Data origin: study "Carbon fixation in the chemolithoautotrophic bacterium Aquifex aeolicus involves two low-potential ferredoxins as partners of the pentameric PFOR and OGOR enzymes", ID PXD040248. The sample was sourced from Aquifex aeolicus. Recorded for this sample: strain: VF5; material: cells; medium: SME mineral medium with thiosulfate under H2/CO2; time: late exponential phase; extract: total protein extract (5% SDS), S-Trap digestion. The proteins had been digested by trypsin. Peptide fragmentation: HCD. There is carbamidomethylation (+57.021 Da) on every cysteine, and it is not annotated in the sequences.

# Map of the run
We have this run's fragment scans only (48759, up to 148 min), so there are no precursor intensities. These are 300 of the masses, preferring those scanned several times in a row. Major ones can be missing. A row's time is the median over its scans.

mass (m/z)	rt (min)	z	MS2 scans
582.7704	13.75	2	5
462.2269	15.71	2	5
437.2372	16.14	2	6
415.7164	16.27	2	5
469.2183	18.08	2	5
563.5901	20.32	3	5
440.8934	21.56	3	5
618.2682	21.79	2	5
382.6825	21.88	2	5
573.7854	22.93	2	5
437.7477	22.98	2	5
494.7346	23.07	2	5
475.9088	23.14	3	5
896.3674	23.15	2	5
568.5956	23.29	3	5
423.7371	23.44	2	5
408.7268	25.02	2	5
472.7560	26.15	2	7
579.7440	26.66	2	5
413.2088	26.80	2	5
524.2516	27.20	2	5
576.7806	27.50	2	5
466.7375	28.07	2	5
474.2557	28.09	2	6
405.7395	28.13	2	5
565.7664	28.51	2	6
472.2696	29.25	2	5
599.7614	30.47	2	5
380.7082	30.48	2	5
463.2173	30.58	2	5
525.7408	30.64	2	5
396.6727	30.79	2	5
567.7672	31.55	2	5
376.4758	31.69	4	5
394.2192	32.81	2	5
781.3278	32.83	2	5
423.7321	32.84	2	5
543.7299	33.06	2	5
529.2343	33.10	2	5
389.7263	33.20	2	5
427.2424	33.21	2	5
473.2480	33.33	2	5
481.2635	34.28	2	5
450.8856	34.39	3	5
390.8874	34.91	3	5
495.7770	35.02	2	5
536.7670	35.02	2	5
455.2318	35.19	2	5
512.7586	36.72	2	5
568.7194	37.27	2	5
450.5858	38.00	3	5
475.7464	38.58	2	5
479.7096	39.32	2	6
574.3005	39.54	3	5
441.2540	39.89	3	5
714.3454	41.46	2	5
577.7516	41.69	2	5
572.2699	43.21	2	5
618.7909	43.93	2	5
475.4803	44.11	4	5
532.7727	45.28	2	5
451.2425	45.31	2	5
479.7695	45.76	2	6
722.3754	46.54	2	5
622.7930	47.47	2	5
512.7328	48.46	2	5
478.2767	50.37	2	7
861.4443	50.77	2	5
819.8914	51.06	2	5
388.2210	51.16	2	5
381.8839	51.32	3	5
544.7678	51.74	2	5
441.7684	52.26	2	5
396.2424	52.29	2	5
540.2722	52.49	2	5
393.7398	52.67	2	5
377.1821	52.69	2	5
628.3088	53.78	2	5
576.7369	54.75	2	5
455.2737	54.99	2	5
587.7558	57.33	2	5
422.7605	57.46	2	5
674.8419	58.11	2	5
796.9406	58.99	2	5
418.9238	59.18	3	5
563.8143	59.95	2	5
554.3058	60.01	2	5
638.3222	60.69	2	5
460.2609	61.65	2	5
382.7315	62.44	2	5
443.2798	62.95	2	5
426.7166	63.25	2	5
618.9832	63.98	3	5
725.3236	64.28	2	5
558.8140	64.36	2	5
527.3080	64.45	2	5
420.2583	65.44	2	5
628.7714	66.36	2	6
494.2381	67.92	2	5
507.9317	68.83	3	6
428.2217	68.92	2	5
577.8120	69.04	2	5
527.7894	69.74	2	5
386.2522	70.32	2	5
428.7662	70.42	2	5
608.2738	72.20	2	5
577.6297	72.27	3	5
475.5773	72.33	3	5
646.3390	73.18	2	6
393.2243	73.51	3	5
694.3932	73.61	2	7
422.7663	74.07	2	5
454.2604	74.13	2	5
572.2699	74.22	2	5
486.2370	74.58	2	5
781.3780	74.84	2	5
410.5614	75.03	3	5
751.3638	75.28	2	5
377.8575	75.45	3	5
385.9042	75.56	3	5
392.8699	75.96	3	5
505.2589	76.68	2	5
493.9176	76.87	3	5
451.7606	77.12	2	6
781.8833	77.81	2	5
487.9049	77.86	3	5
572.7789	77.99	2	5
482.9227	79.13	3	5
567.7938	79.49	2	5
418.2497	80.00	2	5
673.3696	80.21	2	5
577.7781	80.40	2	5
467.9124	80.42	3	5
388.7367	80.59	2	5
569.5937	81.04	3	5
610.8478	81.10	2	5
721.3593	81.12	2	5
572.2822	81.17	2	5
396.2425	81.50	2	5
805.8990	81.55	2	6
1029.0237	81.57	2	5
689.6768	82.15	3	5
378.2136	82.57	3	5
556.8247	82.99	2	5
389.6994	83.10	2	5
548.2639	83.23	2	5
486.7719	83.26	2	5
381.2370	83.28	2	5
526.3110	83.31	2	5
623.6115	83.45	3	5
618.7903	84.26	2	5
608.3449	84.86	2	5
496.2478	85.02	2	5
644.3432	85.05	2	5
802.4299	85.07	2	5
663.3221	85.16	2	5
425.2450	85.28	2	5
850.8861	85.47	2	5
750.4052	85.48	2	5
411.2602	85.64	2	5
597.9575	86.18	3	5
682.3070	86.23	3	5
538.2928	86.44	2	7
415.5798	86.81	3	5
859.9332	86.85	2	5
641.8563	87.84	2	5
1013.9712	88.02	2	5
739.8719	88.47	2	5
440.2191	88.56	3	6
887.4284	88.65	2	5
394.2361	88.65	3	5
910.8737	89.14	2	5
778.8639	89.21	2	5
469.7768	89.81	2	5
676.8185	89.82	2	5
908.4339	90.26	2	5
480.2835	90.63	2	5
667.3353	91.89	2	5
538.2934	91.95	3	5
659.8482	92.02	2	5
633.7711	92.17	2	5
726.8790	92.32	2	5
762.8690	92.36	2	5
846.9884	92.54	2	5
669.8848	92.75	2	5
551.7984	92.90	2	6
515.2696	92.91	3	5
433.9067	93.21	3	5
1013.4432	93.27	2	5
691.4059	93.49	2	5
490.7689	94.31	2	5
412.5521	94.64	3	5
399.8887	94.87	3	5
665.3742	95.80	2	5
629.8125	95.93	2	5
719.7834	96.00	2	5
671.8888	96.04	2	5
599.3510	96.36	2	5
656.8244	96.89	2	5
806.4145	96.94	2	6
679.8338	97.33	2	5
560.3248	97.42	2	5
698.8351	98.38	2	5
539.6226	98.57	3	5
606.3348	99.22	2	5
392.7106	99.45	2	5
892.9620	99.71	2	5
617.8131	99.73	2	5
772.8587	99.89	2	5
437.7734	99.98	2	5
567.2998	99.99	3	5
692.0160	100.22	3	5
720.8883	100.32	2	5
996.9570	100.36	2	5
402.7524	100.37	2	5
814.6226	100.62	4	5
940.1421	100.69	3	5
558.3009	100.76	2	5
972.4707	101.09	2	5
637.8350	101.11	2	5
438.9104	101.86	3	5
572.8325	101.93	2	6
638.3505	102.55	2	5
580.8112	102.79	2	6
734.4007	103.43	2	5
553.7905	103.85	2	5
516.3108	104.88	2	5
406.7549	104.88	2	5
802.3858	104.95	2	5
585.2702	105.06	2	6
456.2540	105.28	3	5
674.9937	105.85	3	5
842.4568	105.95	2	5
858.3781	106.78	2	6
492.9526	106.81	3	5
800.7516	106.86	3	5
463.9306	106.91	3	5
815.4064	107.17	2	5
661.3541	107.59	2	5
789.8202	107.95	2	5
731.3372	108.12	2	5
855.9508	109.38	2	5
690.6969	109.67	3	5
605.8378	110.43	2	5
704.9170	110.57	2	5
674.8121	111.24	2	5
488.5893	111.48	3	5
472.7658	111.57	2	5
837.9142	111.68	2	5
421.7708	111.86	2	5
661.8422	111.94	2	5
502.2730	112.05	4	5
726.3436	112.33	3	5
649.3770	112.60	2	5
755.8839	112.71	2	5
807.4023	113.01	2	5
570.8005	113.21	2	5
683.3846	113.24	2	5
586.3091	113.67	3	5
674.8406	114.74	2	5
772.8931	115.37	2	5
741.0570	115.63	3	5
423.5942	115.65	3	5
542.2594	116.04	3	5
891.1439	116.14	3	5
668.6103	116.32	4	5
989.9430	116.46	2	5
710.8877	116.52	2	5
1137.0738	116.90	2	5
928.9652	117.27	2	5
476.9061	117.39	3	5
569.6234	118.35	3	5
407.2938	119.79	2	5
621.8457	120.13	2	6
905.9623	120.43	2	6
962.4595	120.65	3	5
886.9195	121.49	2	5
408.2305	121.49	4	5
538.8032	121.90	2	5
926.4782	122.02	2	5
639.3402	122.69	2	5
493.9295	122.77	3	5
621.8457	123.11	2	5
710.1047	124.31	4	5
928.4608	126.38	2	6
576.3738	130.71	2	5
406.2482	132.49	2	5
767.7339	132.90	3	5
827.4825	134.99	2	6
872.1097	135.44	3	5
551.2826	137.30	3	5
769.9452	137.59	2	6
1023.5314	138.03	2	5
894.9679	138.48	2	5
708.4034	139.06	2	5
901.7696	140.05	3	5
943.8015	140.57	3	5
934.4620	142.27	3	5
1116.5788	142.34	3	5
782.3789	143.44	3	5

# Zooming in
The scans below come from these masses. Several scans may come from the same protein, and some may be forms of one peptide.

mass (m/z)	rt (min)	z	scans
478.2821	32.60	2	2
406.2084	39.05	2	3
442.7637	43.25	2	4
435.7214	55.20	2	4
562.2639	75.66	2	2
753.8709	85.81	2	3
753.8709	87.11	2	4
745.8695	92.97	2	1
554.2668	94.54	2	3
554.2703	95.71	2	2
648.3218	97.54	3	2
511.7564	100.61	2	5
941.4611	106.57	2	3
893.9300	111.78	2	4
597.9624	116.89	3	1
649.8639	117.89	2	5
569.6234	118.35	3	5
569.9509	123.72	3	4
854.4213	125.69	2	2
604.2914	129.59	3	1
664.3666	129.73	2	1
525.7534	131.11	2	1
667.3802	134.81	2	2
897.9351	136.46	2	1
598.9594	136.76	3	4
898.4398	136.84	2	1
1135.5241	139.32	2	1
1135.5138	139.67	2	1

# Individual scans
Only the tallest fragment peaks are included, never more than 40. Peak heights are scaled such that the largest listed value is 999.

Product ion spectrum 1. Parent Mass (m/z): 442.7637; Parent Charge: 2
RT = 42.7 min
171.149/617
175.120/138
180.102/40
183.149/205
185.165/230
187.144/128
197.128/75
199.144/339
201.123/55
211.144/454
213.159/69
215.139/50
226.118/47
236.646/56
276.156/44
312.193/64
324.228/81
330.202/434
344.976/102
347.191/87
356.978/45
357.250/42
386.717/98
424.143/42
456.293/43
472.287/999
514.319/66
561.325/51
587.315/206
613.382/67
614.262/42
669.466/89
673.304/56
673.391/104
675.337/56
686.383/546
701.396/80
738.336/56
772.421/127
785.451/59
Proposed sequence: VVVDPVTR (99%)
Protein: Hydrogenase large subunit (mbhL1, O66895)
Fragment matches: [(171.149, "a2"), (175.120, "y1"), (197.128, "internal PV"), (199.144, "b2"), (201.123, "internal VT"), (236.646, "y4^2"), (472.287, "y4"), (587.315, "y5"), (686.383, "y6"), (785.451, "y7")]

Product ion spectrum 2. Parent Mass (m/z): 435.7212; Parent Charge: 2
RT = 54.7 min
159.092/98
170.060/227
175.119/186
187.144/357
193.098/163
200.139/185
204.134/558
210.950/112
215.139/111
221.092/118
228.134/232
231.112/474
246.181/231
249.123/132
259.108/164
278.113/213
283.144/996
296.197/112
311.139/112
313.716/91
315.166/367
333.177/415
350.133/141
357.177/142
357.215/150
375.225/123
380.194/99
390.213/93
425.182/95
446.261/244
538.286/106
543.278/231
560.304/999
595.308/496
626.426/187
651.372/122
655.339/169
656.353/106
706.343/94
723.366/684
Proposed sequence: FYNLEGK (99%)
Protein: Hydrogenase large subunit (mbhL1, O66895)
Fragment matches: [(200.139, "internal NL-CO"), (204.134, "y2"), (228.134, "internal NL"), (278.113, "internal YN"), (283.144, "a2"), (311.139, "b2"), (315.166, "y3-H2O"), (333.177, "y3"), (357.177, "internal NLE"), (425.182, "b3"), (446.261, "y4"), (543.278, "y5-NH3"), (560.304, "y5"), (706.343, "y6-NH3"), (723.366, "y6")]

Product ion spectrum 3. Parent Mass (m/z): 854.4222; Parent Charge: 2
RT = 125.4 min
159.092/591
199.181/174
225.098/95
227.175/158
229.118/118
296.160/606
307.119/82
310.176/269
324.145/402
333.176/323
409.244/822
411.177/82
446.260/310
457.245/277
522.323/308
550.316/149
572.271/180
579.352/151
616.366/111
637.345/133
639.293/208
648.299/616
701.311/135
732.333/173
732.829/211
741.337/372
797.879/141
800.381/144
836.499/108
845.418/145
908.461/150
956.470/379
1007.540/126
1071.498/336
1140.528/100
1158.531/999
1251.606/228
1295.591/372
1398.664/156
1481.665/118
Proposed sequence: ILWHSN[Deamidated]GVVEDFYK (99%)
Protein: Hydrogenase large subunit (mbhL1, O66895)
Fragment matches: [(159.092, "immonium W"), (199.181, "a2"), (225.098, "internal HS"), (227.175, "b2"), (229.118, "internal VE"), (310.176, "y2"), (324.145, "internal WH"), (411.177, "internal WHS"), (457.245, "y3"), (550.316, "b4"), (572.271, "y4"), (637.345, "b5"), (639.293, "y11-H2O^2"), (648.299, "y11^2"), (701.311, "y5"), (732.333, "y12-H2O^2"), (732.829, "y12-NH3^2"), (741.337, "y12^2"), (797.879, "y13^2"), (800.381, "y6"), (845.418, "p-H2O^2"), (908.461, "b8"), (956.470, "y8"), (1071.498, "y9"), (1140.528, "y10-H2O"), (1158.531, "y10"), (1251.606, "b11"), (1295.591, "y11"), (1398.664, "b12"), (1481.665, "y12")]

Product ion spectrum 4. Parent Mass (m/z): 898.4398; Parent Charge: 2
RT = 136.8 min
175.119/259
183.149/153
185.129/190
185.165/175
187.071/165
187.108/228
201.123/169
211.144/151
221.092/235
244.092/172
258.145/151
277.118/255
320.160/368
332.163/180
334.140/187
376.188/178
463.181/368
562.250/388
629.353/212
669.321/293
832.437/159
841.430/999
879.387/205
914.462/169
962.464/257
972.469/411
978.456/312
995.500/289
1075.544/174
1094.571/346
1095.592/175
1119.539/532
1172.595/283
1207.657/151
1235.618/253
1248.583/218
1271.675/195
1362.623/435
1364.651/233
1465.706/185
Proposed sequence: YGVLNEFMPDFLGHR with an M+1 precursor (99%)
Protein: Hydrogenase large subunit (mbhL1, O66895)
Fragment matches: [(175.119, "y1"), (221.092, "b2"), (320.160, "b3"), (376.188, "internal DFL"), (629.353, "y5"), (841.430, "y7"), (972.469, "y8"), (1119.539, "y9"), (1248.583, "y10"), (1362.623, "y11")]

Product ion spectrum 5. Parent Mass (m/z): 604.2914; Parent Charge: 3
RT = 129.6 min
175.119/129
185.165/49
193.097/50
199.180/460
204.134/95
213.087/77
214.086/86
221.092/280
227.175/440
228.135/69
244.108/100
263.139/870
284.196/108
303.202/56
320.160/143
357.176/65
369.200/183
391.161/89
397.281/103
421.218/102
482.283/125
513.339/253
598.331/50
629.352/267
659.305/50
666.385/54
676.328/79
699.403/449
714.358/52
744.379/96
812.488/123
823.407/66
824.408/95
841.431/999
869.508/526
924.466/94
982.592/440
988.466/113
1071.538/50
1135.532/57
Proposed sequence: YGVLNEFM[Oxidation]PDFLGHR (99%)
Protein: Hydrogenase large subunit (mbhL1, O66895)
Fragment matches: [(175.119, "y1"), (193.097, "a2"), (221.092, "b2"), (320.160, "b3"), (357.176, "internal LNE"), (369.200, "y3"), (391.161, "internal NEF"), (421.218, "y7^2"), (482.283, "y4"), (629.352, "y5"), (659.305, "b6-NH3"), (676.328, "b6"), (744.379, "y6"), (824.408, "y14^2"), (841.431, "y7"), (924.466, "y8-CH4SO"), (988.466, "y8"), (1071.538, "y9-CH4SO"), (1135.532, "y9")]
Further peaks fit a co-eluting peptide: LLLGIGEPLVGK, 2+, precursor 604.88. Ions: y2 204.134, b2 227.175, y3 303.202, b4 397.281, y5 513.339, y7 699.403, y8 812.488, y9 869.508, y10 982.592

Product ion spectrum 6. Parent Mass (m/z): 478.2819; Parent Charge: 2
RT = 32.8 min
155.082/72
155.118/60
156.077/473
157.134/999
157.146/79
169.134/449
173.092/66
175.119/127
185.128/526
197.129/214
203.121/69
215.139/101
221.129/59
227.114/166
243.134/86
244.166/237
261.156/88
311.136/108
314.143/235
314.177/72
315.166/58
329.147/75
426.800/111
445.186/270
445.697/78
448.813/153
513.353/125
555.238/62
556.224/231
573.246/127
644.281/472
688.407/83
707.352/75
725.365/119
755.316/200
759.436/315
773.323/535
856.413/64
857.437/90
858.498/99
Proposed sequence: PVATAALANK (75%)
Protein: Hydrogenase large subunit (mbhL1, O66895), if the peptide is right
Fragment matches: [(169.134, "a2"), (197.129, "b2"), (261.156, "y2"), (315.166, "y3-NH3"), (759.436, "y8"), (858.498, "y9")]

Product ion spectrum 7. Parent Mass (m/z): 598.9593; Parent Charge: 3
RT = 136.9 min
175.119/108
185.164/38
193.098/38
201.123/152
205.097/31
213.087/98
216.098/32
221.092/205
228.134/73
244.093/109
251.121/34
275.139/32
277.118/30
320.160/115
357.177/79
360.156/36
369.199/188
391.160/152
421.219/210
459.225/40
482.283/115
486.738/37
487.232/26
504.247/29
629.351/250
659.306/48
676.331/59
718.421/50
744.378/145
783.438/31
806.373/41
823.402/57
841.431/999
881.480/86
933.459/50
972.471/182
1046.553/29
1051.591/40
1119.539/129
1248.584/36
Against scan 5, this peptide measures about 16.00 Da lighter. Recurring here: that scan's b6, y1, y3, y4, y5, y6, y7 and y7^2. Shifted by that mass: scan 5's y8 to 972.471, y9 to 1119.539.
Proposed sequence: YGVLNEFMPDFLGHR (99%)
Protein: Hydrogenase large subunit (mbhL1, O66895)
Fragment matches: [(175.119, "y1"), (193.098, "a2"), (213.087, "internal PD"), (216.098, "internal NE-CO"), (221.092, "b2"), (228.134, "internal LN"), (244.093, "internal NE"), (277.118, "internal EF"), (320.160, "b3"), (357.177, "internal LNE"), (360.156, "internal PDF"), (369.199, "y3"), (391.160, "internal NEF"), (421.219, "y7^2"), (482.283, "y4"), (486.738, "y8^2"), (504.247, "internal LNEF"), (629.351, "y5"), (659.306, "b6-NH3"), (676.331, "b6"), (744.378, "y6"), (806.373, "b7-NH3"), (823.402, "b7"), (841.431, "y7"), (972.471, "y8"), (1119.539, "y9"), (1248.584, "y10")]

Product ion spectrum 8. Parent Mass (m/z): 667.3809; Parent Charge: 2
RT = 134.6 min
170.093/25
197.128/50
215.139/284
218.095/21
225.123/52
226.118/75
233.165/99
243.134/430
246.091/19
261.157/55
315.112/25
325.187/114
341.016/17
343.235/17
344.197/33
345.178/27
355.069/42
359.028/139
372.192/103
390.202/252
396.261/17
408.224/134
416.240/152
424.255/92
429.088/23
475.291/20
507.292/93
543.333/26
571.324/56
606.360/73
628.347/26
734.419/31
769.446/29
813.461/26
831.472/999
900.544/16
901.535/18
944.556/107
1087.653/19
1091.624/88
Proposed sequence: ELFIPQVVFGGK (99%)
Protein: Hydrogenase large subunit (mbhL1, O66895)
Fragment matches: [(215.139, "a2"), (225.123, "b2-H2O"), (226.118, "internal PQ"), (243.134, "b2"), (261.157, "y3"), (325.187, "internal PQV"), (372.192, "b3-H2O"), (390.202, "b3"), (408.224, "y4"), (416.240, "y8^2"), (424.255, "internal PQVV"), (507.292, "y5"), (571.324, "internal PQVVF"), (606.360, "y6"), (628.347, "internal PQVVFG"), (734.419, "y7"), (831.472, "y8"), (944.556, "y9"), (1091.624, "y10")]

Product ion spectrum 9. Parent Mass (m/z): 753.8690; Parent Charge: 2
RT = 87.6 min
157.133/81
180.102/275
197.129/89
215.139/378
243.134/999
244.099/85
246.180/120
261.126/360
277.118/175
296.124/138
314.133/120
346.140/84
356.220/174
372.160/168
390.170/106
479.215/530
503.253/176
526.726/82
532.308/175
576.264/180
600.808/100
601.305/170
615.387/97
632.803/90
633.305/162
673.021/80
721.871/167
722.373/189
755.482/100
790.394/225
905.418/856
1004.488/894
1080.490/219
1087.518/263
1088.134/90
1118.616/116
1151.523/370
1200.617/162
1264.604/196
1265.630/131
Proposed sequence: IEIM[Oxidation]VDEETGQVK (99%)
Protein: Hydrogenase large subunit (mbhL1, O66895)
Fragment matches: [(215.139, "a2"), (243.134, "b2"), (246.180, "y2"), (261.126, "internal IM[Oxidation]"), (356.220, "b3"), (372.160, "internal EIM[Oxidation]-H2O"), (390.170, "internal EIM[Oxidation]"), (503.253, "b4"), (532.308, "y5"), (576.264, "y10^2"), (600.808, "y11-CH4SO^2"), (632.803, "y11^2"), (721.871, "p-CH4SO^2"), (722.373, "p-CH4SO^2 M+1"), (790.394, "y7"), (905.418, "y8"), (1004.488, "y9"), (1087.518, "y10-CH4SO"), (1151.523, "y10"), (1264.604, "y11")]

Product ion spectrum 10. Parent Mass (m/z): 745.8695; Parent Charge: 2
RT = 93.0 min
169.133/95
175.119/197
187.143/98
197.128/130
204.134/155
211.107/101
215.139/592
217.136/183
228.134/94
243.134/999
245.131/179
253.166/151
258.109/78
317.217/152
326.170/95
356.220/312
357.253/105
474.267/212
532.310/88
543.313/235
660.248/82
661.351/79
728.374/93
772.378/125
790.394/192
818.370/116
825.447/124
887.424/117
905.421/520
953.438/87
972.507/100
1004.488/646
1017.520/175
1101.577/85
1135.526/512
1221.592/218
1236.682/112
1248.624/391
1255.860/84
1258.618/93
Against scan 9, the neutral mass is about 16.00 Da lighter. Recurring here: that scan's b2, b3, y5, y7, y8 and y9. Moved by the same mass: that scan's y10 to 1135.526, y11 to 1248.624.
Proposed sequence: IEIMVDEETGQVK (90%)
Protein: Hydrogenase large subunit (mbhL1, O66895)
Fragment matches: [(215.139, "a2"), (217.136, "internal IM-CO"), (228.134, "internal QV"), (243.134, "b2"), (245.131, "internal IM"), (356.220, "b3"), (532.310, "y5"), (661.351, "y6"), (772.378, "y7-H2O"), (790.394, "y7"), (905.421, "y8"), (1004.488, "y9"), (1135.526, "y10"), (1248.624, "y11")]

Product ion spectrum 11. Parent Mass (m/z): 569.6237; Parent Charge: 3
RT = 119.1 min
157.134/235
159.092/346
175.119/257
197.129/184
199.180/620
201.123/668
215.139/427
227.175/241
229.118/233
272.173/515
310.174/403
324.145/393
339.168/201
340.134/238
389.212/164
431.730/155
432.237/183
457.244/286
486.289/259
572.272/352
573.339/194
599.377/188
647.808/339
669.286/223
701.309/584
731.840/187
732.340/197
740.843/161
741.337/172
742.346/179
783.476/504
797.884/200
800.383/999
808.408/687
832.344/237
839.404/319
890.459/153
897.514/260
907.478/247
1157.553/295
Relative to scan 3, the neutral mass is about 0.98 Da lighter. Shared peaks include scan 3's b2, y2, y3, y4, y5 and y6. Shifted by that mass, divided by the ion's charge: that scan's b8 to 907.478, y10 to 1157.553, y11^2 to 647.808, y12^2 to 740.843.
Proposed sequence: ILWHSNGVVEDFYK (99%)
Protein: Hydrogenase large subunit (mbhL1, O66895)
Fragment matches: [(159.092, "immonium W"), (199.180, "a2"), (201.123, "internal VE-CO"), (227.175, "b2"), (229.118, "internal VE"), (310.174, "y2"), (324.145, "internal WH"), (457.244, "y3"), (572.272, "y4"), (647.808, "y11^2"), (701.309, "y5"), (731.840, "y12-H2O^2"), (732.340, "y12-NH3^2"), (740.843, "y12^2"), (800.383, "y6"), (808.408, "b7"), (890.459, "b8-NH3"), (907.478, "b8"), (1157.553, "y10")]

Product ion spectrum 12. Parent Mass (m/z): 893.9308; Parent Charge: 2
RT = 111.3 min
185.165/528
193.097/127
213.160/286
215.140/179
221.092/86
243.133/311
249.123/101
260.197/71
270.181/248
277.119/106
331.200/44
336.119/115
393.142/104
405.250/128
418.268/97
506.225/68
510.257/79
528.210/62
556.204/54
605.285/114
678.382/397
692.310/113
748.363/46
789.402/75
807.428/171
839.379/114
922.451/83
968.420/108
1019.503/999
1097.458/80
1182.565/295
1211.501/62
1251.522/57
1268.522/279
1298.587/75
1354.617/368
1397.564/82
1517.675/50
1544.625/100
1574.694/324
Proposed sequence: VIGYGDYPDEPYTGIK (99%)
Protein: Hydrogenase large subunit (mbhL1, O66895)
Fragment matches: [(185.165, "a2"), (193.097, "internal GY-CO"), (213.160, "b2"), (221.092, "internal GY"), (260.197, "y2"), (270.181, "b3"), (336.119, "internal YGD"), (393.142, "internal GYGD"), (418.268, "y4"), (510.257, "y9^2"), (678.382, "y6"), (807.428, "y7"), (922.451, "y8"), (1019.503, "y9"), (1182.565, "y10"), (1354.617, "y12"), (1517.675, "y13"), (1574.694, "y14")]
Further peaks fit a co-eluting peptide: IEFEGNEEFSDDDLK, 2+, precursor 893.89. Ions: b2 243.133, y6 692.310, y7 839.379, y8 968.420, y9 1097.458, y10 1211.501, y11 1268.522, y12 1397.564

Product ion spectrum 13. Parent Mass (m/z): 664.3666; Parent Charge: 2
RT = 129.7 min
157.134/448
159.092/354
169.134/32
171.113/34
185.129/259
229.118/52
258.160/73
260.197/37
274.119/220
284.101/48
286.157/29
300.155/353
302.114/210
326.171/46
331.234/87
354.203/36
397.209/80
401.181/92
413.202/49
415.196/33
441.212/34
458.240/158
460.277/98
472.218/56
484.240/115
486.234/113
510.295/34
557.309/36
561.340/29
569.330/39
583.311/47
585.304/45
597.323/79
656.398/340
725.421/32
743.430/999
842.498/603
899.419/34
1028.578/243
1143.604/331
Proposed sequence: ALDWVSPVEALK (99%)
Protein: Hydrogenase large subunit (mbhL1, O66895)
Fragment matches: [(157.134, "a2"), (159.092, "immonium W"), (185.129, "b2"), (229.118, "internal LD"), (258.160, "internal WV-CO"), (260.197, "y2"), (274.119, "internal DW-CO"), (286.157, "internal WV"), (300.155, "b3"), (302.114, "internal DW"), (326.171, "internal PVE"), (331.234, "y3"), (397.209, "internal PVEA"), (401.181, "internal DWV"), (413.202, "internal SPVE"), (415.196, "internal LDW"), (458.240, "a4"), (460.277, "y4"), (486.234, "b4"), (510.295, "internal PVEAL"), (557.309, "a5"), (585.304, "b5"), (656.398, "y6"), (725.421, "y7-H2O"), (743.430, "y7"), (842.498, "y8"), (1028.578, "y9"), (1143.604, "y10")]

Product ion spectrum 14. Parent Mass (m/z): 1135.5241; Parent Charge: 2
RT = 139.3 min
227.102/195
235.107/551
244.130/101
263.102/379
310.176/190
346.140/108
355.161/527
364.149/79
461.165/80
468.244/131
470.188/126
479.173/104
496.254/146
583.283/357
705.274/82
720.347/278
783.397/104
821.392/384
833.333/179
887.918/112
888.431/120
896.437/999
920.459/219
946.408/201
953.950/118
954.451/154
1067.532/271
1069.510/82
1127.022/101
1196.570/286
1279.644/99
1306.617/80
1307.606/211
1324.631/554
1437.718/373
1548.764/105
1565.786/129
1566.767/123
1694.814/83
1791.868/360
Proposed sequence: DFTDPEQIQEFVTHSWYK (99%)
Protein: Hydrogenase large subunit (mbhL1, O66895)
Fragment matches: [(227.102, "internal PE"), (235.107, "a2"), (263.102, "b2"), (310.176, "y2"), (346.140, "b3-H2O"), (355.161, "internal PEQ"), (364.149, "b3"), (461.165, "b4-H2O"), (468.244, "internal PEQI"), (470.188, "internal DPEQ"), (479.173, "b4"), (496.254, "y3"), (583.283, "y4"), (705.274, "b6"), (720.347, "y5"), (783.397, "y12^2"), (821.392, "y6"), (833.333, "b7"), (887.918, "y14-NH3^2"), (896.437, "y14^2"), (920.459, "y7"), (946.408, "b8"), (953.950, "y15^2"), (954.451, "y15^2 M+1"), (1067.532, "y8"), (1127.022, "p-NH3^2"), (1196.570, "y9"), (1306.617, "y10-H2O"), (1307.606, "y10-NH3"), (1324.631, "y10"), (1437.718, "y11"), (1548.764, "y12-NH3"), (1565.786, "y12"), (1694.814, "y13"), (1791.868, "y14")]

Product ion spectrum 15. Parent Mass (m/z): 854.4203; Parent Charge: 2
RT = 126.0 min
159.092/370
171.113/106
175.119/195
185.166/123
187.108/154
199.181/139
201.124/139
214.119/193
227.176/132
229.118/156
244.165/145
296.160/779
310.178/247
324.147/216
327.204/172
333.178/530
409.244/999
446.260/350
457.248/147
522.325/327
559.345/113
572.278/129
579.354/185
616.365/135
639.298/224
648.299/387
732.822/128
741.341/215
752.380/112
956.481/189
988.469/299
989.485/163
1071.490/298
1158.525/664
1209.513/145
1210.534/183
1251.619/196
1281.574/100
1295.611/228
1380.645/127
The same precursor as scan 3. Recurring here: that scan's y3, y4, y8, y9, y10, y11, y11^2 and y12^2.
Proposed sequence: ILWHSN[Deamidated]GVVEDFYK (99%)
Protein: Hydrogenase large subunit (mbhL1, O66895)
Fragment matches: [(159.092, "immonium W"), (199.181, "a2"), (227.176, "b2"), (310.178, "y2"), (457.248, "y3"), (572.278, "y4"), (639.298, "y11-H2O^2"), (648.299, "y11^2"), (732.822, "y12-NH3^2"), (741.341, "y12^2"), (752.380, "b6"), (956.481, "y8"), (1071.490, "y9"), (1158.525, "y10"), (1251.619, "b11"), (1295.611, "y11"), (1380.645, "b12-H2O")]

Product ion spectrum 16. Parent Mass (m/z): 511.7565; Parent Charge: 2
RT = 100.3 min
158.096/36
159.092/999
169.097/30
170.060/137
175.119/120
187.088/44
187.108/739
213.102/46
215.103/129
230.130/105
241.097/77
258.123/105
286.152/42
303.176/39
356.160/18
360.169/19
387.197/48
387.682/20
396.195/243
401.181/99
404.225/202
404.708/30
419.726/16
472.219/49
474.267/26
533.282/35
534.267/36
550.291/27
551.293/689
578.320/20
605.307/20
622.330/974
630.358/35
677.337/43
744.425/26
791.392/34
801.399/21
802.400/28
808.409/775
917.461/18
Proposed sequence: DVWAFTQR (99%)
Protein: Hydrogenase large subunit (mbhL1, O66895)
Fragment matches: [(159.092, "immonium W"), (175.119, "y1"), (187.108, "a2"), (215.103, "b2"), (230.130, "internal WA-CO"), (258.123, "internal WA"), (286.152, "y2-NH3"), (303.176, "y2"), (387.197, "y3-NH3"), (396.195, "y6-NH3^2"), (401.181, "b3"), (404.225, "y3"), (404.708, "y6^2"), (472.219, "b4"), (533.282, "y4-H2O"), (534.267, "y4-NH3"), (551.293, "y4"), (605.307, "y5-NH3"), (622.330, "y5"), (808.409, "y6")]

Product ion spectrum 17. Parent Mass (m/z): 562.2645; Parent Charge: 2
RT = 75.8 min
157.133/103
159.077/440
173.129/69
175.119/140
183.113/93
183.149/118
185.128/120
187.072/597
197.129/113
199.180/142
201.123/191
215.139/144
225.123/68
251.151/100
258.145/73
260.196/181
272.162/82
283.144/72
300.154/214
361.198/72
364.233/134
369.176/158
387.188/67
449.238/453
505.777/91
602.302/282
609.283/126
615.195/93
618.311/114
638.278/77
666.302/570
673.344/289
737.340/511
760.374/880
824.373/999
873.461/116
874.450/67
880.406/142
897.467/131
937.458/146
Proposed sequence: DALSAGTM[Oxidation]WR (99%)
Protein: Hydrogenase large subunit (mbhL1, O66895)
Fragment matches: [(157.133, "internal AL-CO"), (159.077, "a2"), (173.129, "internal LS-CO"), (175.119, "y1"), (183.113, "internal LS-H2O"), (185.128, "internal AL"), (187.072, "b2"), (201.123, "internal LS"), (272.162, "a3"), (300.154, "b3"), (361.198, "y2"), (369.176, "y6^2"), (387.188, "b4"), (602.302, "y5-CH4SO"), (609.283, "y4"), (666.302, "y5"), (673.344, "y6-CH4SO"), (737.340, "y6"), (760.374, "y7-CH4SO"), (824.373, "y7"), (873.461, "y8-CH4SO"), (937.458, "y8")]

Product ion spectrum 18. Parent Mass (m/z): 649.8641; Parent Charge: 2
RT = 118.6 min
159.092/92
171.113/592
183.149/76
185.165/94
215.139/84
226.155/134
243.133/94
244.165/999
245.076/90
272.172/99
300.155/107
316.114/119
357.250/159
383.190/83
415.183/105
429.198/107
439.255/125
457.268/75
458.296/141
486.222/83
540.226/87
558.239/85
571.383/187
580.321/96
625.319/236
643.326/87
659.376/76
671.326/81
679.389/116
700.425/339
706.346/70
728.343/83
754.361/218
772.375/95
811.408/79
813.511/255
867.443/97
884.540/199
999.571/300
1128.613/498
Proposed sequence: AVEDALEITIPK (99%)
Protein: Hydrogenase large subunit (mbhL1, O66895)
Fragment matches: [(171.113, "b2"), (215.139, "internal IT"), (226.155, "y2-H2O"), (243.133, "internal LE"), (244.165, "y2"), (245.076, "internal ED"), (300.155, "b3"), (316.114, "internal EDA"), (357.250, "y3"), (415.183, "b4"), (429.198, "internal EDAL"), (457.268, "internal LEIT"), (458.296, "y4"), (486.222, "b5"), (571.383, "y5"), (700.425, "y6"), (728.343, "b7"), (813.511, "y7"), (884.540, "y8"), (999.571, "y9"), (1128.613, "y10")]

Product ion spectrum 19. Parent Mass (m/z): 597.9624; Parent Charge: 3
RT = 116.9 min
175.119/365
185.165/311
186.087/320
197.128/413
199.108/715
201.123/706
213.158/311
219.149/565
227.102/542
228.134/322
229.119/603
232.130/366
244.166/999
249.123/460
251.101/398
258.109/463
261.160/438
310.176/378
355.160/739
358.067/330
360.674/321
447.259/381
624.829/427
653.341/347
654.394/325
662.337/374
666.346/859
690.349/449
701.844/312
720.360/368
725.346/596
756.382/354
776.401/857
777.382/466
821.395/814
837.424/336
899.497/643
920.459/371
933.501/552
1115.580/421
Relative to scan 14, this peptide measures about 478.17 Da lighter. The peaks in common include that scan's y2, y6 and y7. Moved by the same mass: that scan's b6 to 227.102 (b2 here), b7 to 355.160 (b3 here).
Proposed sequence: PEQIQEFVTHSWYK (99%)
Protein: Hydrogenase large subunit (mbhL1, O66895)
Fragment matches: [(199.108, "a2"), (227.102, "b2"), (310.176, "y2"), (355.160, "b3"), (360.674, "y5^2"), (725.346, "b6"), (821.395, "y6"), (920.459, "y7")]

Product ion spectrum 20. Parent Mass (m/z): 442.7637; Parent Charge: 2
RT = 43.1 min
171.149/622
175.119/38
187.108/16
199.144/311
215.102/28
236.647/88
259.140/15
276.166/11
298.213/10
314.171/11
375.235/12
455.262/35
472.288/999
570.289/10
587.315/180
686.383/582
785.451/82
The same precursor as scan 1 and at about the same time. Recurring here: scan 1's b2, y1, y4, y4^2, y5, y6 and y7.
Proposed sequence: VVVDPVTR (99%)
Protein: Hydrogenase large subunit (mbhL1, O66895)
Fragment matches: [(171.149, "a2"), (175.119, "y1"), (187.108, "internal VD-CO"), (199.144, "b2"), (215.102, "internal VD"), (236.647, "y4^2"), (259.140, "y2-NH3"), (276.166, "y2"), (298.213, "b3"), (314.171, "internal VVD"), (375.235, "y3"), (455.262, "y4-NH3"), (472.288, "y4"), (570.289, "y5-NH3"), (587.315, "y5"), (686.383, "y6"), (785.451, "y7")]

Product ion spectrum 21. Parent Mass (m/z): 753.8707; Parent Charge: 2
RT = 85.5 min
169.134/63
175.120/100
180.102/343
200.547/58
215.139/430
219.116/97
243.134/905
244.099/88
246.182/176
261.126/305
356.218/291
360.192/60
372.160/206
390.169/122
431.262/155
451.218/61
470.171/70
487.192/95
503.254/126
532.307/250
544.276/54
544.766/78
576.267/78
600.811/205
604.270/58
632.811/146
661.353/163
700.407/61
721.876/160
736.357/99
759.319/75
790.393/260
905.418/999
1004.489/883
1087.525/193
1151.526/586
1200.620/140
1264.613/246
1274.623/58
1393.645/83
Same precursor as scan 9, but 2 min earlier. Shared peaks include that scan's y5, y7, y8, y9, y10, y10^2, y11 and y11^2.
Proposed sequence: IEIM[Oxidation]VDEETGQVK (99%)
Protein: Hydrogenase large subunit (mbhL1, O66895)
Fragment matches: [(215.139, "a2"), (243.134, "b2"), (246.182, "y2"), (261.126, "internal IM[Oxidation]"), (356.218, "b3"), (360.192, "internal IM[Oxidation]V"), (372.160, "internal EIM[Oxidation]-H2O"), (390.169, "internal EIM[Oxidation]"), (431.262, "y4"), (503.254, "b4"), (532.307, "y5"), (576.267, "y10^2"), (600.811, "y11-CH4SO^2"), (632.811, "y11^2"), (661.353, "y6"), (721.876, "p-CH4SO^2"), (790.393, "y7"), (905.418, "y8"), (1004.489, "y9"), (1087.525, "y10-CH4SO"), (1151.526, "y10"), (1264.613, "y11"), (1393.645, "y12")]

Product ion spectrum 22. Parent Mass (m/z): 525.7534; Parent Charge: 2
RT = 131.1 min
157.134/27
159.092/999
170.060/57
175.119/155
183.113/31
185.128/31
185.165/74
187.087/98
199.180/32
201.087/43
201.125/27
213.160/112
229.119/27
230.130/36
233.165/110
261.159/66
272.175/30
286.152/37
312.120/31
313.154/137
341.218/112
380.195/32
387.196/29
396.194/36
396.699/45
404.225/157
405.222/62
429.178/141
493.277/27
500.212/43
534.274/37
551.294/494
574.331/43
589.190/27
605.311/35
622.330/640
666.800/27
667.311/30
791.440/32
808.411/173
Against scan 16, this peptide measures about 27.99 Da heavier. Recurring here: that scan's y1, y3, y4, y5 and y6. Shifted by that mass: scan 16's b3 to 429.178, b4 to 500.212.
Proposed sequence: [Formyl]-DVWAFTQR (90%)
Protein: Hydrogenase large subunit (mbhL1, O66895)
Fragment matches: [(159.092, "immonium W"), (175.119, "y1"), (286.152, "y2-NH3"), (387.196, "y3-NH3"), (396.194, "y6-NH3^2"), (404.225, "y3"), (429.178, "b3"), (500.212, "b4"), (551.294, "y4"), (622.330, "y5"), (808.411, "y6")]

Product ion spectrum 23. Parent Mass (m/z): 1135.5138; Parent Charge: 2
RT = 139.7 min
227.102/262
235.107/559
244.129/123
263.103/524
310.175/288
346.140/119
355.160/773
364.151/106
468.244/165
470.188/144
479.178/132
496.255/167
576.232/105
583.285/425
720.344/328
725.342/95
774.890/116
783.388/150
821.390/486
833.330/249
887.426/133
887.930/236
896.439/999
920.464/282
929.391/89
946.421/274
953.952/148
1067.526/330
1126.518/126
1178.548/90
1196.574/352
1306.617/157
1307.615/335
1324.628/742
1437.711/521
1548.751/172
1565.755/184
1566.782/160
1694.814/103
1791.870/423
Same precursor as scan 14 and at about the same time. Shared peaks include that scan's y10, y11, y12, y12^2, y13, y14, y14^2 and y15^2.
Proposed sequence: DFTDPEQIQEFVTHSWYK (90%)
Protein: Hydrogenase large subunit (mbhL1, O66895)
Fragment matches: [(227.102, "internal PE"), (235.107, "a2"), (263.103, "b2"), (310.175, "y2"), (346.140, "b3-H2O"), (355.160, "internal PEQ"), (364.151, "b3"), (468.244, "internal PEQI"), (470.188, "internal DPEQ"), (479.178, "b4"), (496.255, "y3"), (576.232, "b5"), (583.285, "y4"), (720.344, "y5"), (725.342, "internal PEQIQE"), (774.890, "y12-NH3^2"), (783.388, "y12^2"), (821.390, "y6"), (833.330, "b7"), (887.426, "y14-H2O^2"), (887.930, "y14-NH3^2"), (896.439, "y14^2"), (920.464, "y7"), (929.391, "b8-NH3"), (946.421, "b8"), (953.952, "y15^2"), (1067.526, "y8"), (1126.518, "p-H2O^2"), (1178.548, "y9-H2O"), (1196.574, "y9"), (1306.617, "y10-H2O"), (1307.615, "y10-NH3"), (1324.628, "y10"), (1437.711, "y11"), (1548.751, "y12-NH3"), (1565.755, "y12"), (1694.814, "y13"), (1791.870, "y14")]

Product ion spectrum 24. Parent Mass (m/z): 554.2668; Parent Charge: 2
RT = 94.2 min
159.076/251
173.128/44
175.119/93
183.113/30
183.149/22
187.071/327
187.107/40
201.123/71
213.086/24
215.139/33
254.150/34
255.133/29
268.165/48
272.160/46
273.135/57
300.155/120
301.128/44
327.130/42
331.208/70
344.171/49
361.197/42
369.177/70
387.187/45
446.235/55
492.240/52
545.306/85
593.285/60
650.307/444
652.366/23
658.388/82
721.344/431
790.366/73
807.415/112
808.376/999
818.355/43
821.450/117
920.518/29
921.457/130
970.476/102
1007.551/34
Compared with scan 17, this peptide measures about 16.00 Da lighter. Recurring here: scan 17's b2, b3, b4, y1 and y2. Shifted by that mass: scan 17's y4 to 593.285, y5 to 650.307, y6 to 721.344, y7 to 808.376, y8 to 921.457.
Proposed sequence: DALSAGTMWR (99%)
Protein: Hydrogenase large subunit (mbhL1, O66895)
Fragment matches: [(159.076, "a2"), (173.128, "internal LS-CO"), (175.119, "y1"), (183.113, "internal LS-H2O"), (187.071, "b2"), (201.123, "internal LS"), (272.160, "a3"), (300.155, "b3"), (344.171, "y2-NH3"), (361.197, "y2"), (369.177, "b4-H2O"), (387.187, "b4"), (492.240, "y3"), (593.285, "y4"), (650.307, "y5"), (721.344, "y6"), (790.366, "y7-H2O"), (808.376, "y7"), (921.457, "y8")]

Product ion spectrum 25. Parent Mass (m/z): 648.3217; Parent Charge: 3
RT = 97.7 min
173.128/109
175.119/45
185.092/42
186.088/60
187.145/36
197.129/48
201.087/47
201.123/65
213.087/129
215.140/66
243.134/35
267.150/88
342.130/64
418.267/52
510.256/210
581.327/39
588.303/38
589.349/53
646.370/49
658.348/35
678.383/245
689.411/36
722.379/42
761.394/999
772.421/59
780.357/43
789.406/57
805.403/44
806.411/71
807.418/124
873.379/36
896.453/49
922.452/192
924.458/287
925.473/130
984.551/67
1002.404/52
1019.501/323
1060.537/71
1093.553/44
Against scan 12, this peptide measures about 156.10 Da heavier. Shared peaks include scan 12's y4, y6, y7, y8, y9 and y9^2.
Proposed sequence: RVIGYGDYPDEPYTGIK (99%)
Protein: Hydrogenase large subunit (mbhL1, O66895)
Fragment matches: [(185.092, "internal PD-CO"), (201.123, "y4-NH3^2"), (213.087, "internal PD"), (342.130, "internal PDE"), (418.267, "y4"), (510.256, "y9^2"), (581.327, "y5"), (589.349, "b5"), (646.370, "b6"), (678.383, "y6"), (761.394, "b7"), (789.406, "y7-H2O"), (807.418, "y7"), (922.452, "y8"), (924.458, "b8"), (1019.501, "y9")]

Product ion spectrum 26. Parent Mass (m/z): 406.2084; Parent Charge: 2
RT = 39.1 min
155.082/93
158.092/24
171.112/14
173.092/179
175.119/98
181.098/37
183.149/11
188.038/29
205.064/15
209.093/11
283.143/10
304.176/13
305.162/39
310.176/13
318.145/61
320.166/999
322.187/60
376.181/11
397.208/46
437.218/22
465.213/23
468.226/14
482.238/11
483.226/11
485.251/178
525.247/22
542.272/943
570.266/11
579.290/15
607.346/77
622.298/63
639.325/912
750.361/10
Proposed sequence: ATPGYFR (99%)
Protein: Hydrogenase large subunit (mbhL1, O66895)
Fragment matches: [(155.082, "b2-H2O"), (158.092, "y1-NH3"), (173.092, "b2"), (175.119, "y1"), (304.176, "y2-H2O"), (305.162, "y2-NH3"), (318.145, "internal PGY"), (320.166, "y5^2"), (322.187, "y2"), (397.208, "p-H2O^2"), (465.213, "internal PGYF"), (468.226, "y3-NH3"), (485.251, "y3"), (525.247, "y4-NH3"), (542.272, "y4"), (622.298, "y5-NH3"), (639.325, "y5")]

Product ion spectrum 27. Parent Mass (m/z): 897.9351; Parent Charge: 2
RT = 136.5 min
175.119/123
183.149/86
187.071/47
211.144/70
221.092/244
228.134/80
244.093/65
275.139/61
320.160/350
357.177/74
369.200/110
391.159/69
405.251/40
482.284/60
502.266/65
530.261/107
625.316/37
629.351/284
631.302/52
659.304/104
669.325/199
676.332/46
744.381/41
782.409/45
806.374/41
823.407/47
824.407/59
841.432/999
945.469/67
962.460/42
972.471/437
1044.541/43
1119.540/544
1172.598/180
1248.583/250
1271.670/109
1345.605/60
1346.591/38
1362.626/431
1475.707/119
The same neutral mass as scan 7, at another charge and at about the same time. Shared peaks include that scan's y3, y4, y5, y6, y7, y8, y9 and y10.
Proposed sequence: YGVLNEFMPDFLGHR (99%)
Protein: Hydrogenase large subunit (mbhL1, O66895)
Fragment matches: [(175.119, "y1"), (221.092, "b2"), (228.134, "internal LN"), (244.093, "internal NE"), (320.160, "b3"), (357.177, "internal LNE"), (369.200, "y3"), (391.159, "internal NEF"), (482.284, "y4"), (530.261, "b5-NH3"), (629.351, "y5"), (659.304, "b6-NH3"), (676.332, "b6"), (744.381, "y6"), (806.374, "b7-NH3"), (824.407, "y7-NH3"), (841.432, "y7"), (972.471, "y8"), (1119.540, "y9"), (1248.583, "y10"), (1345.605, "y11-NH3"), (1362.626, "y11"), (1475.707, "y12")]

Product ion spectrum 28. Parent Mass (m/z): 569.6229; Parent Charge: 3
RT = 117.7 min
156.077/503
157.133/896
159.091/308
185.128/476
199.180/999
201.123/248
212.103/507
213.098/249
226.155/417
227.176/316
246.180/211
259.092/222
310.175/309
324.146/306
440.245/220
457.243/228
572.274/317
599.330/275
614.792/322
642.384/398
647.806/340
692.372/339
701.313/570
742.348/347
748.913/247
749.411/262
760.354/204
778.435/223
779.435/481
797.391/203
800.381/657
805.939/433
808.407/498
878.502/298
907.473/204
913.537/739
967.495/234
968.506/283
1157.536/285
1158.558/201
The same precursor as scan 11. The peaks in common include that scan's b8, y2, y3, y4, y5, y6, y10 and y11^2.
Proposed sequence: ILWHSNGVVEDFYK (99%)
Protein: Hydrogenase large subunit (mbhL1, O66895)
Fragment matches: [(159.091, "immonium W"), (199.180, "a2"), (227.176, "b2"), (310.175, "y2"), (457.243, "y3"), (572.274, "y4"), (647.806, "y11^2"), (701.313, "y5"), (797.391, "y13^2"), (800.381, "y6"), (808.407, "b7"), (907.473, "b8"), (1157.536, "y10")]

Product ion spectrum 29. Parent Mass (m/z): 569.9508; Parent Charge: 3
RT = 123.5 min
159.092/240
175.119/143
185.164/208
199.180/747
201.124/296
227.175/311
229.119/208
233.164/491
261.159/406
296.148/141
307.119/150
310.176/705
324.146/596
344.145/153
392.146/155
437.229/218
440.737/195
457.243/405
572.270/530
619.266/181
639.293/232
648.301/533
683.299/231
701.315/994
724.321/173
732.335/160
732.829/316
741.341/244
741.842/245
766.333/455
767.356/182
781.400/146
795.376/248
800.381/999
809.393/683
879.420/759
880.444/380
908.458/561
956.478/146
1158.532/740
The same neutral mass as scan 3, in a different charge state, but 2 min earlier. Recurring here: that scan's y3, y4, y5, y6, y8, y10, y11^2 and y12^2.
Proposed sequence: ILWHSN[Deamidated]GVVEDFYK (95%)
Protein: Hydrogenase large subunit (mbhL1, O66895)
Fragment matches: [(159.092, "immonium W"), (199.180, "a2"), (201.124, "internal VE-CO"), (227.175, "b2"), (229.119, "internal VE"), (296.148, "internal WH-CO"), (310.176, "y2"), (324.146, "internal WH"), (344.145, "internal VED"), (392.146, "internal EDF"), (437.229, "internal LWH"), (457.243, "y3"), (572.270, "y4"), (639.293, "y11-H2O^2"), (648.301, "y11^2"), (683.299, "y5-H2O"), (701.315, "y5"), (732.335, "y12-H2O^2"), (732.829, "y12-NH3^2"), (741.341, "y12^2"), (741.842, "y12^2 M+1"), (781.400, "a7"), (800.381, "y6"), (809.393, "b7"), (908.458, "b8"), (956.478, "y8"), (1158.532, "y10")]

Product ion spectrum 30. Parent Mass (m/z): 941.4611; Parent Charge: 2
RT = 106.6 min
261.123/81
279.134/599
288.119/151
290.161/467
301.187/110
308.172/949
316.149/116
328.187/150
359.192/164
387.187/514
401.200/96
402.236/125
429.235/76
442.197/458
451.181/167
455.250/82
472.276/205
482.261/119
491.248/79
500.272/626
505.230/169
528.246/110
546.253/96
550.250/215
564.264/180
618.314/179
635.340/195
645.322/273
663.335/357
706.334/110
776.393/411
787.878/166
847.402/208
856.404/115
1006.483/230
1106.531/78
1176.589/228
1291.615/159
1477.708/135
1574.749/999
Proposed sequence: GLHPWDGITEPNYTGPK (99%)
Protein: Hydrogenase large subunit (mbhL1, O66895)
Fragment matches: [(290.161, "b3-H2O"), (301.187, "y3"), (308.172, "b3"), (387.187, "internal DGIT"), (401.200, "internal GITE"), (402.236, "y4"), (706.334, "b6"), (776.393, "y7"), (787.878, "y14^2"), (847.402, "y15-H2O^2"), (856.404, "y15^2"), (1006.483, "y9"), (1106.531, "b10"), (1176.589, "y11"), (1291.615, "y12"), (1477.708, "y13"), (1574.749, "y14")]

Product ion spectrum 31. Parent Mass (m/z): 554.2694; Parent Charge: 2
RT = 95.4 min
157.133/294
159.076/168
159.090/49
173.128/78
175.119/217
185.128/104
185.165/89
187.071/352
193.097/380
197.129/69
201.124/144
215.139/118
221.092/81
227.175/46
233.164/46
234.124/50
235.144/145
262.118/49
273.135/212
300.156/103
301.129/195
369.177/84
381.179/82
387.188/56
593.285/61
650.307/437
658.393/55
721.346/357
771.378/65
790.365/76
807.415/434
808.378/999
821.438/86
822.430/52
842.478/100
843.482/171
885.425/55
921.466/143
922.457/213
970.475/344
The same precursor as scan 24. Shared peaks include that scan's b3, b4, y1, y4, y5, y6, y7 and y8.
Proposed sequence: DALSAGTMWR (90%)
Protein: Hydrogenase large subunit (mbhL1, O66895)
Fragment matches: [(157.133, "internal AL-CO"), (159.076, "a2"), (159.090, "immonium W"), (173.128, "internal LS-CO"), (175.119, "y1"), (185.128, "internal AL"), (187.071, "b2"), (201.124, "internal LS"), (300.156, "b3"), (369.177, "b4-H2O"), (387.188, "b4"), (593.285, "y4"), (650.307, "y5"), (721.346, "y6"), (790.365, "y7-H2O"), (808.378, "y7"), (921.466, "y8")]

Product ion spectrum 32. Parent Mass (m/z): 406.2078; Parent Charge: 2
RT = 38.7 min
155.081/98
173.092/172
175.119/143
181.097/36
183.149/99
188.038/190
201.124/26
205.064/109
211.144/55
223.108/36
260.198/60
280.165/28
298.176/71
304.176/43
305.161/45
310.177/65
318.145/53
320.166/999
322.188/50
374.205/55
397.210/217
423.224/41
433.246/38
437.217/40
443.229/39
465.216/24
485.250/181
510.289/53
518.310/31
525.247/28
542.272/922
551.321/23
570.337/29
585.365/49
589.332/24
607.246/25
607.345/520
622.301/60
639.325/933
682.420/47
The same precursor as scan 26 and at about the same time. The peaks in common include that scan's b2, y1, y2, y3, y4, y5 and y5^2.
Proposed sequence: ATPGYFR (99%)
Protein: Hydrogenase large subunit (mbhL1, O66895)
Fragment matches: [(155.081, "b2-H2O"), (173.092, "b2"), (175.119, "y1"), (304.176, "y2-H2O"), (305.161, "y2-NH3"), (318.145, "internal PGY"), (320.166, "y5^2"), (322.188, "y2"), (465.216, "internal PGYF"), (485.250, "y3"), (525.247, "y4-NH3"), (542.272, "y4"), (622.301, "y5-NH3"), (639.325, "y5")]

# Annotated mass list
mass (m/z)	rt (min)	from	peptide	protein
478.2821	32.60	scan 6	PVATAALANK (uncertain)	mbhL1, if the peptide is right
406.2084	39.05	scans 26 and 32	ATPGYFR	mbhL1
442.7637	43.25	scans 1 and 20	VVVDPVTR	mbhL1
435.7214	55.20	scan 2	FYNLEGK	mbhL1
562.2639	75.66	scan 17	DALSAGTM[Oxidation]WR	mbhL1
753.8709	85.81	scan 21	IEIM[Oxidation]VDEETGQVK	mbhL1
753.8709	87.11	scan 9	IEIM[Oxidation]VDEETGQVK	mbhL1
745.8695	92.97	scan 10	IEIMVDEETGQVK	mbhL1
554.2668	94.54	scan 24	DALSAGTMWR	mbhL1
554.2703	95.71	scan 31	DALSAGTMWR	mbhL1
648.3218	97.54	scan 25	RVIGYGDYPDEPYTGIK	mbhL1
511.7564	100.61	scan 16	DVWAFTQR	mbhL1
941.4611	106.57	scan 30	GLHPWDGITEPNYTGPK	mbhL1
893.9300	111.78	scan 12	VIGYGDYPDEPYTGIK	mbhL1
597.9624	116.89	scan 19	PEQIQEFVTHSWYK	mbhL1
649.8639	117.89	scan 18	AVEDALEITIPK	mbhL1
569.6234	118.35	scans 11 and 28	ILWHSNGVVEDFYK	mbhL1
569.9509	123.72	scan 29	ILWHSN[Deamidated]GVVEDFYK	mbhL1
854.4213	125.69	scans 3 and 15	ILWHSN[Deamidated]GVVEDFYK	mbhL1
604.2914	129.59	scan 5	YGVLNEFM[Oxidation]PDFLGHR	mbhL1
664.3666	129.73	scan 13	ALDWVSPVEALK	mbhL1
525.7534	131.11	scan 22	[Formyl]-DVWAFTQR	mbhL1
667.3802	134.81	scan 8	ELFIPQVVFGGK	mbhL1
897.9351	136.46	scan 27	YGVLNEFMPDFLGHR	mbhL1
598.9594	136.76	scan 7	YGVLNEFMPDFLGHR	mbhL1
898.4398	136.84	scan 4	YGVLNEFMPDFLGHR with an M+1 precursor	mbhL1
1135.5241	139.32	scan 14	DFTDPEQIQEFVTHSWYK	mbhL1
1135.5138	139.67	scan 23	DFTDPEQIQEFVTHSWYK	mbhL1

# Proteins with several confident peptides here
- Scans 1, 2, 3, 4, 5, 7, 8, 9, 10, 11, 12, 13, 14, 15, 16, 17, 18, 19, 20, 21, 22, 23, 24, 25, 26, 27, 28, 29, 30, 31 and 32: 16 peptides of Hydrogenase large subunit (mbhL1, O66895). These scans cover residues 4-11, 18-40, 53-60, 76-87, 114-125, 142-156, 165-171, 223-234, 308-324, 332-345, 352-376 and 383-399 of its 633 residues. Scan 6 may belong here too.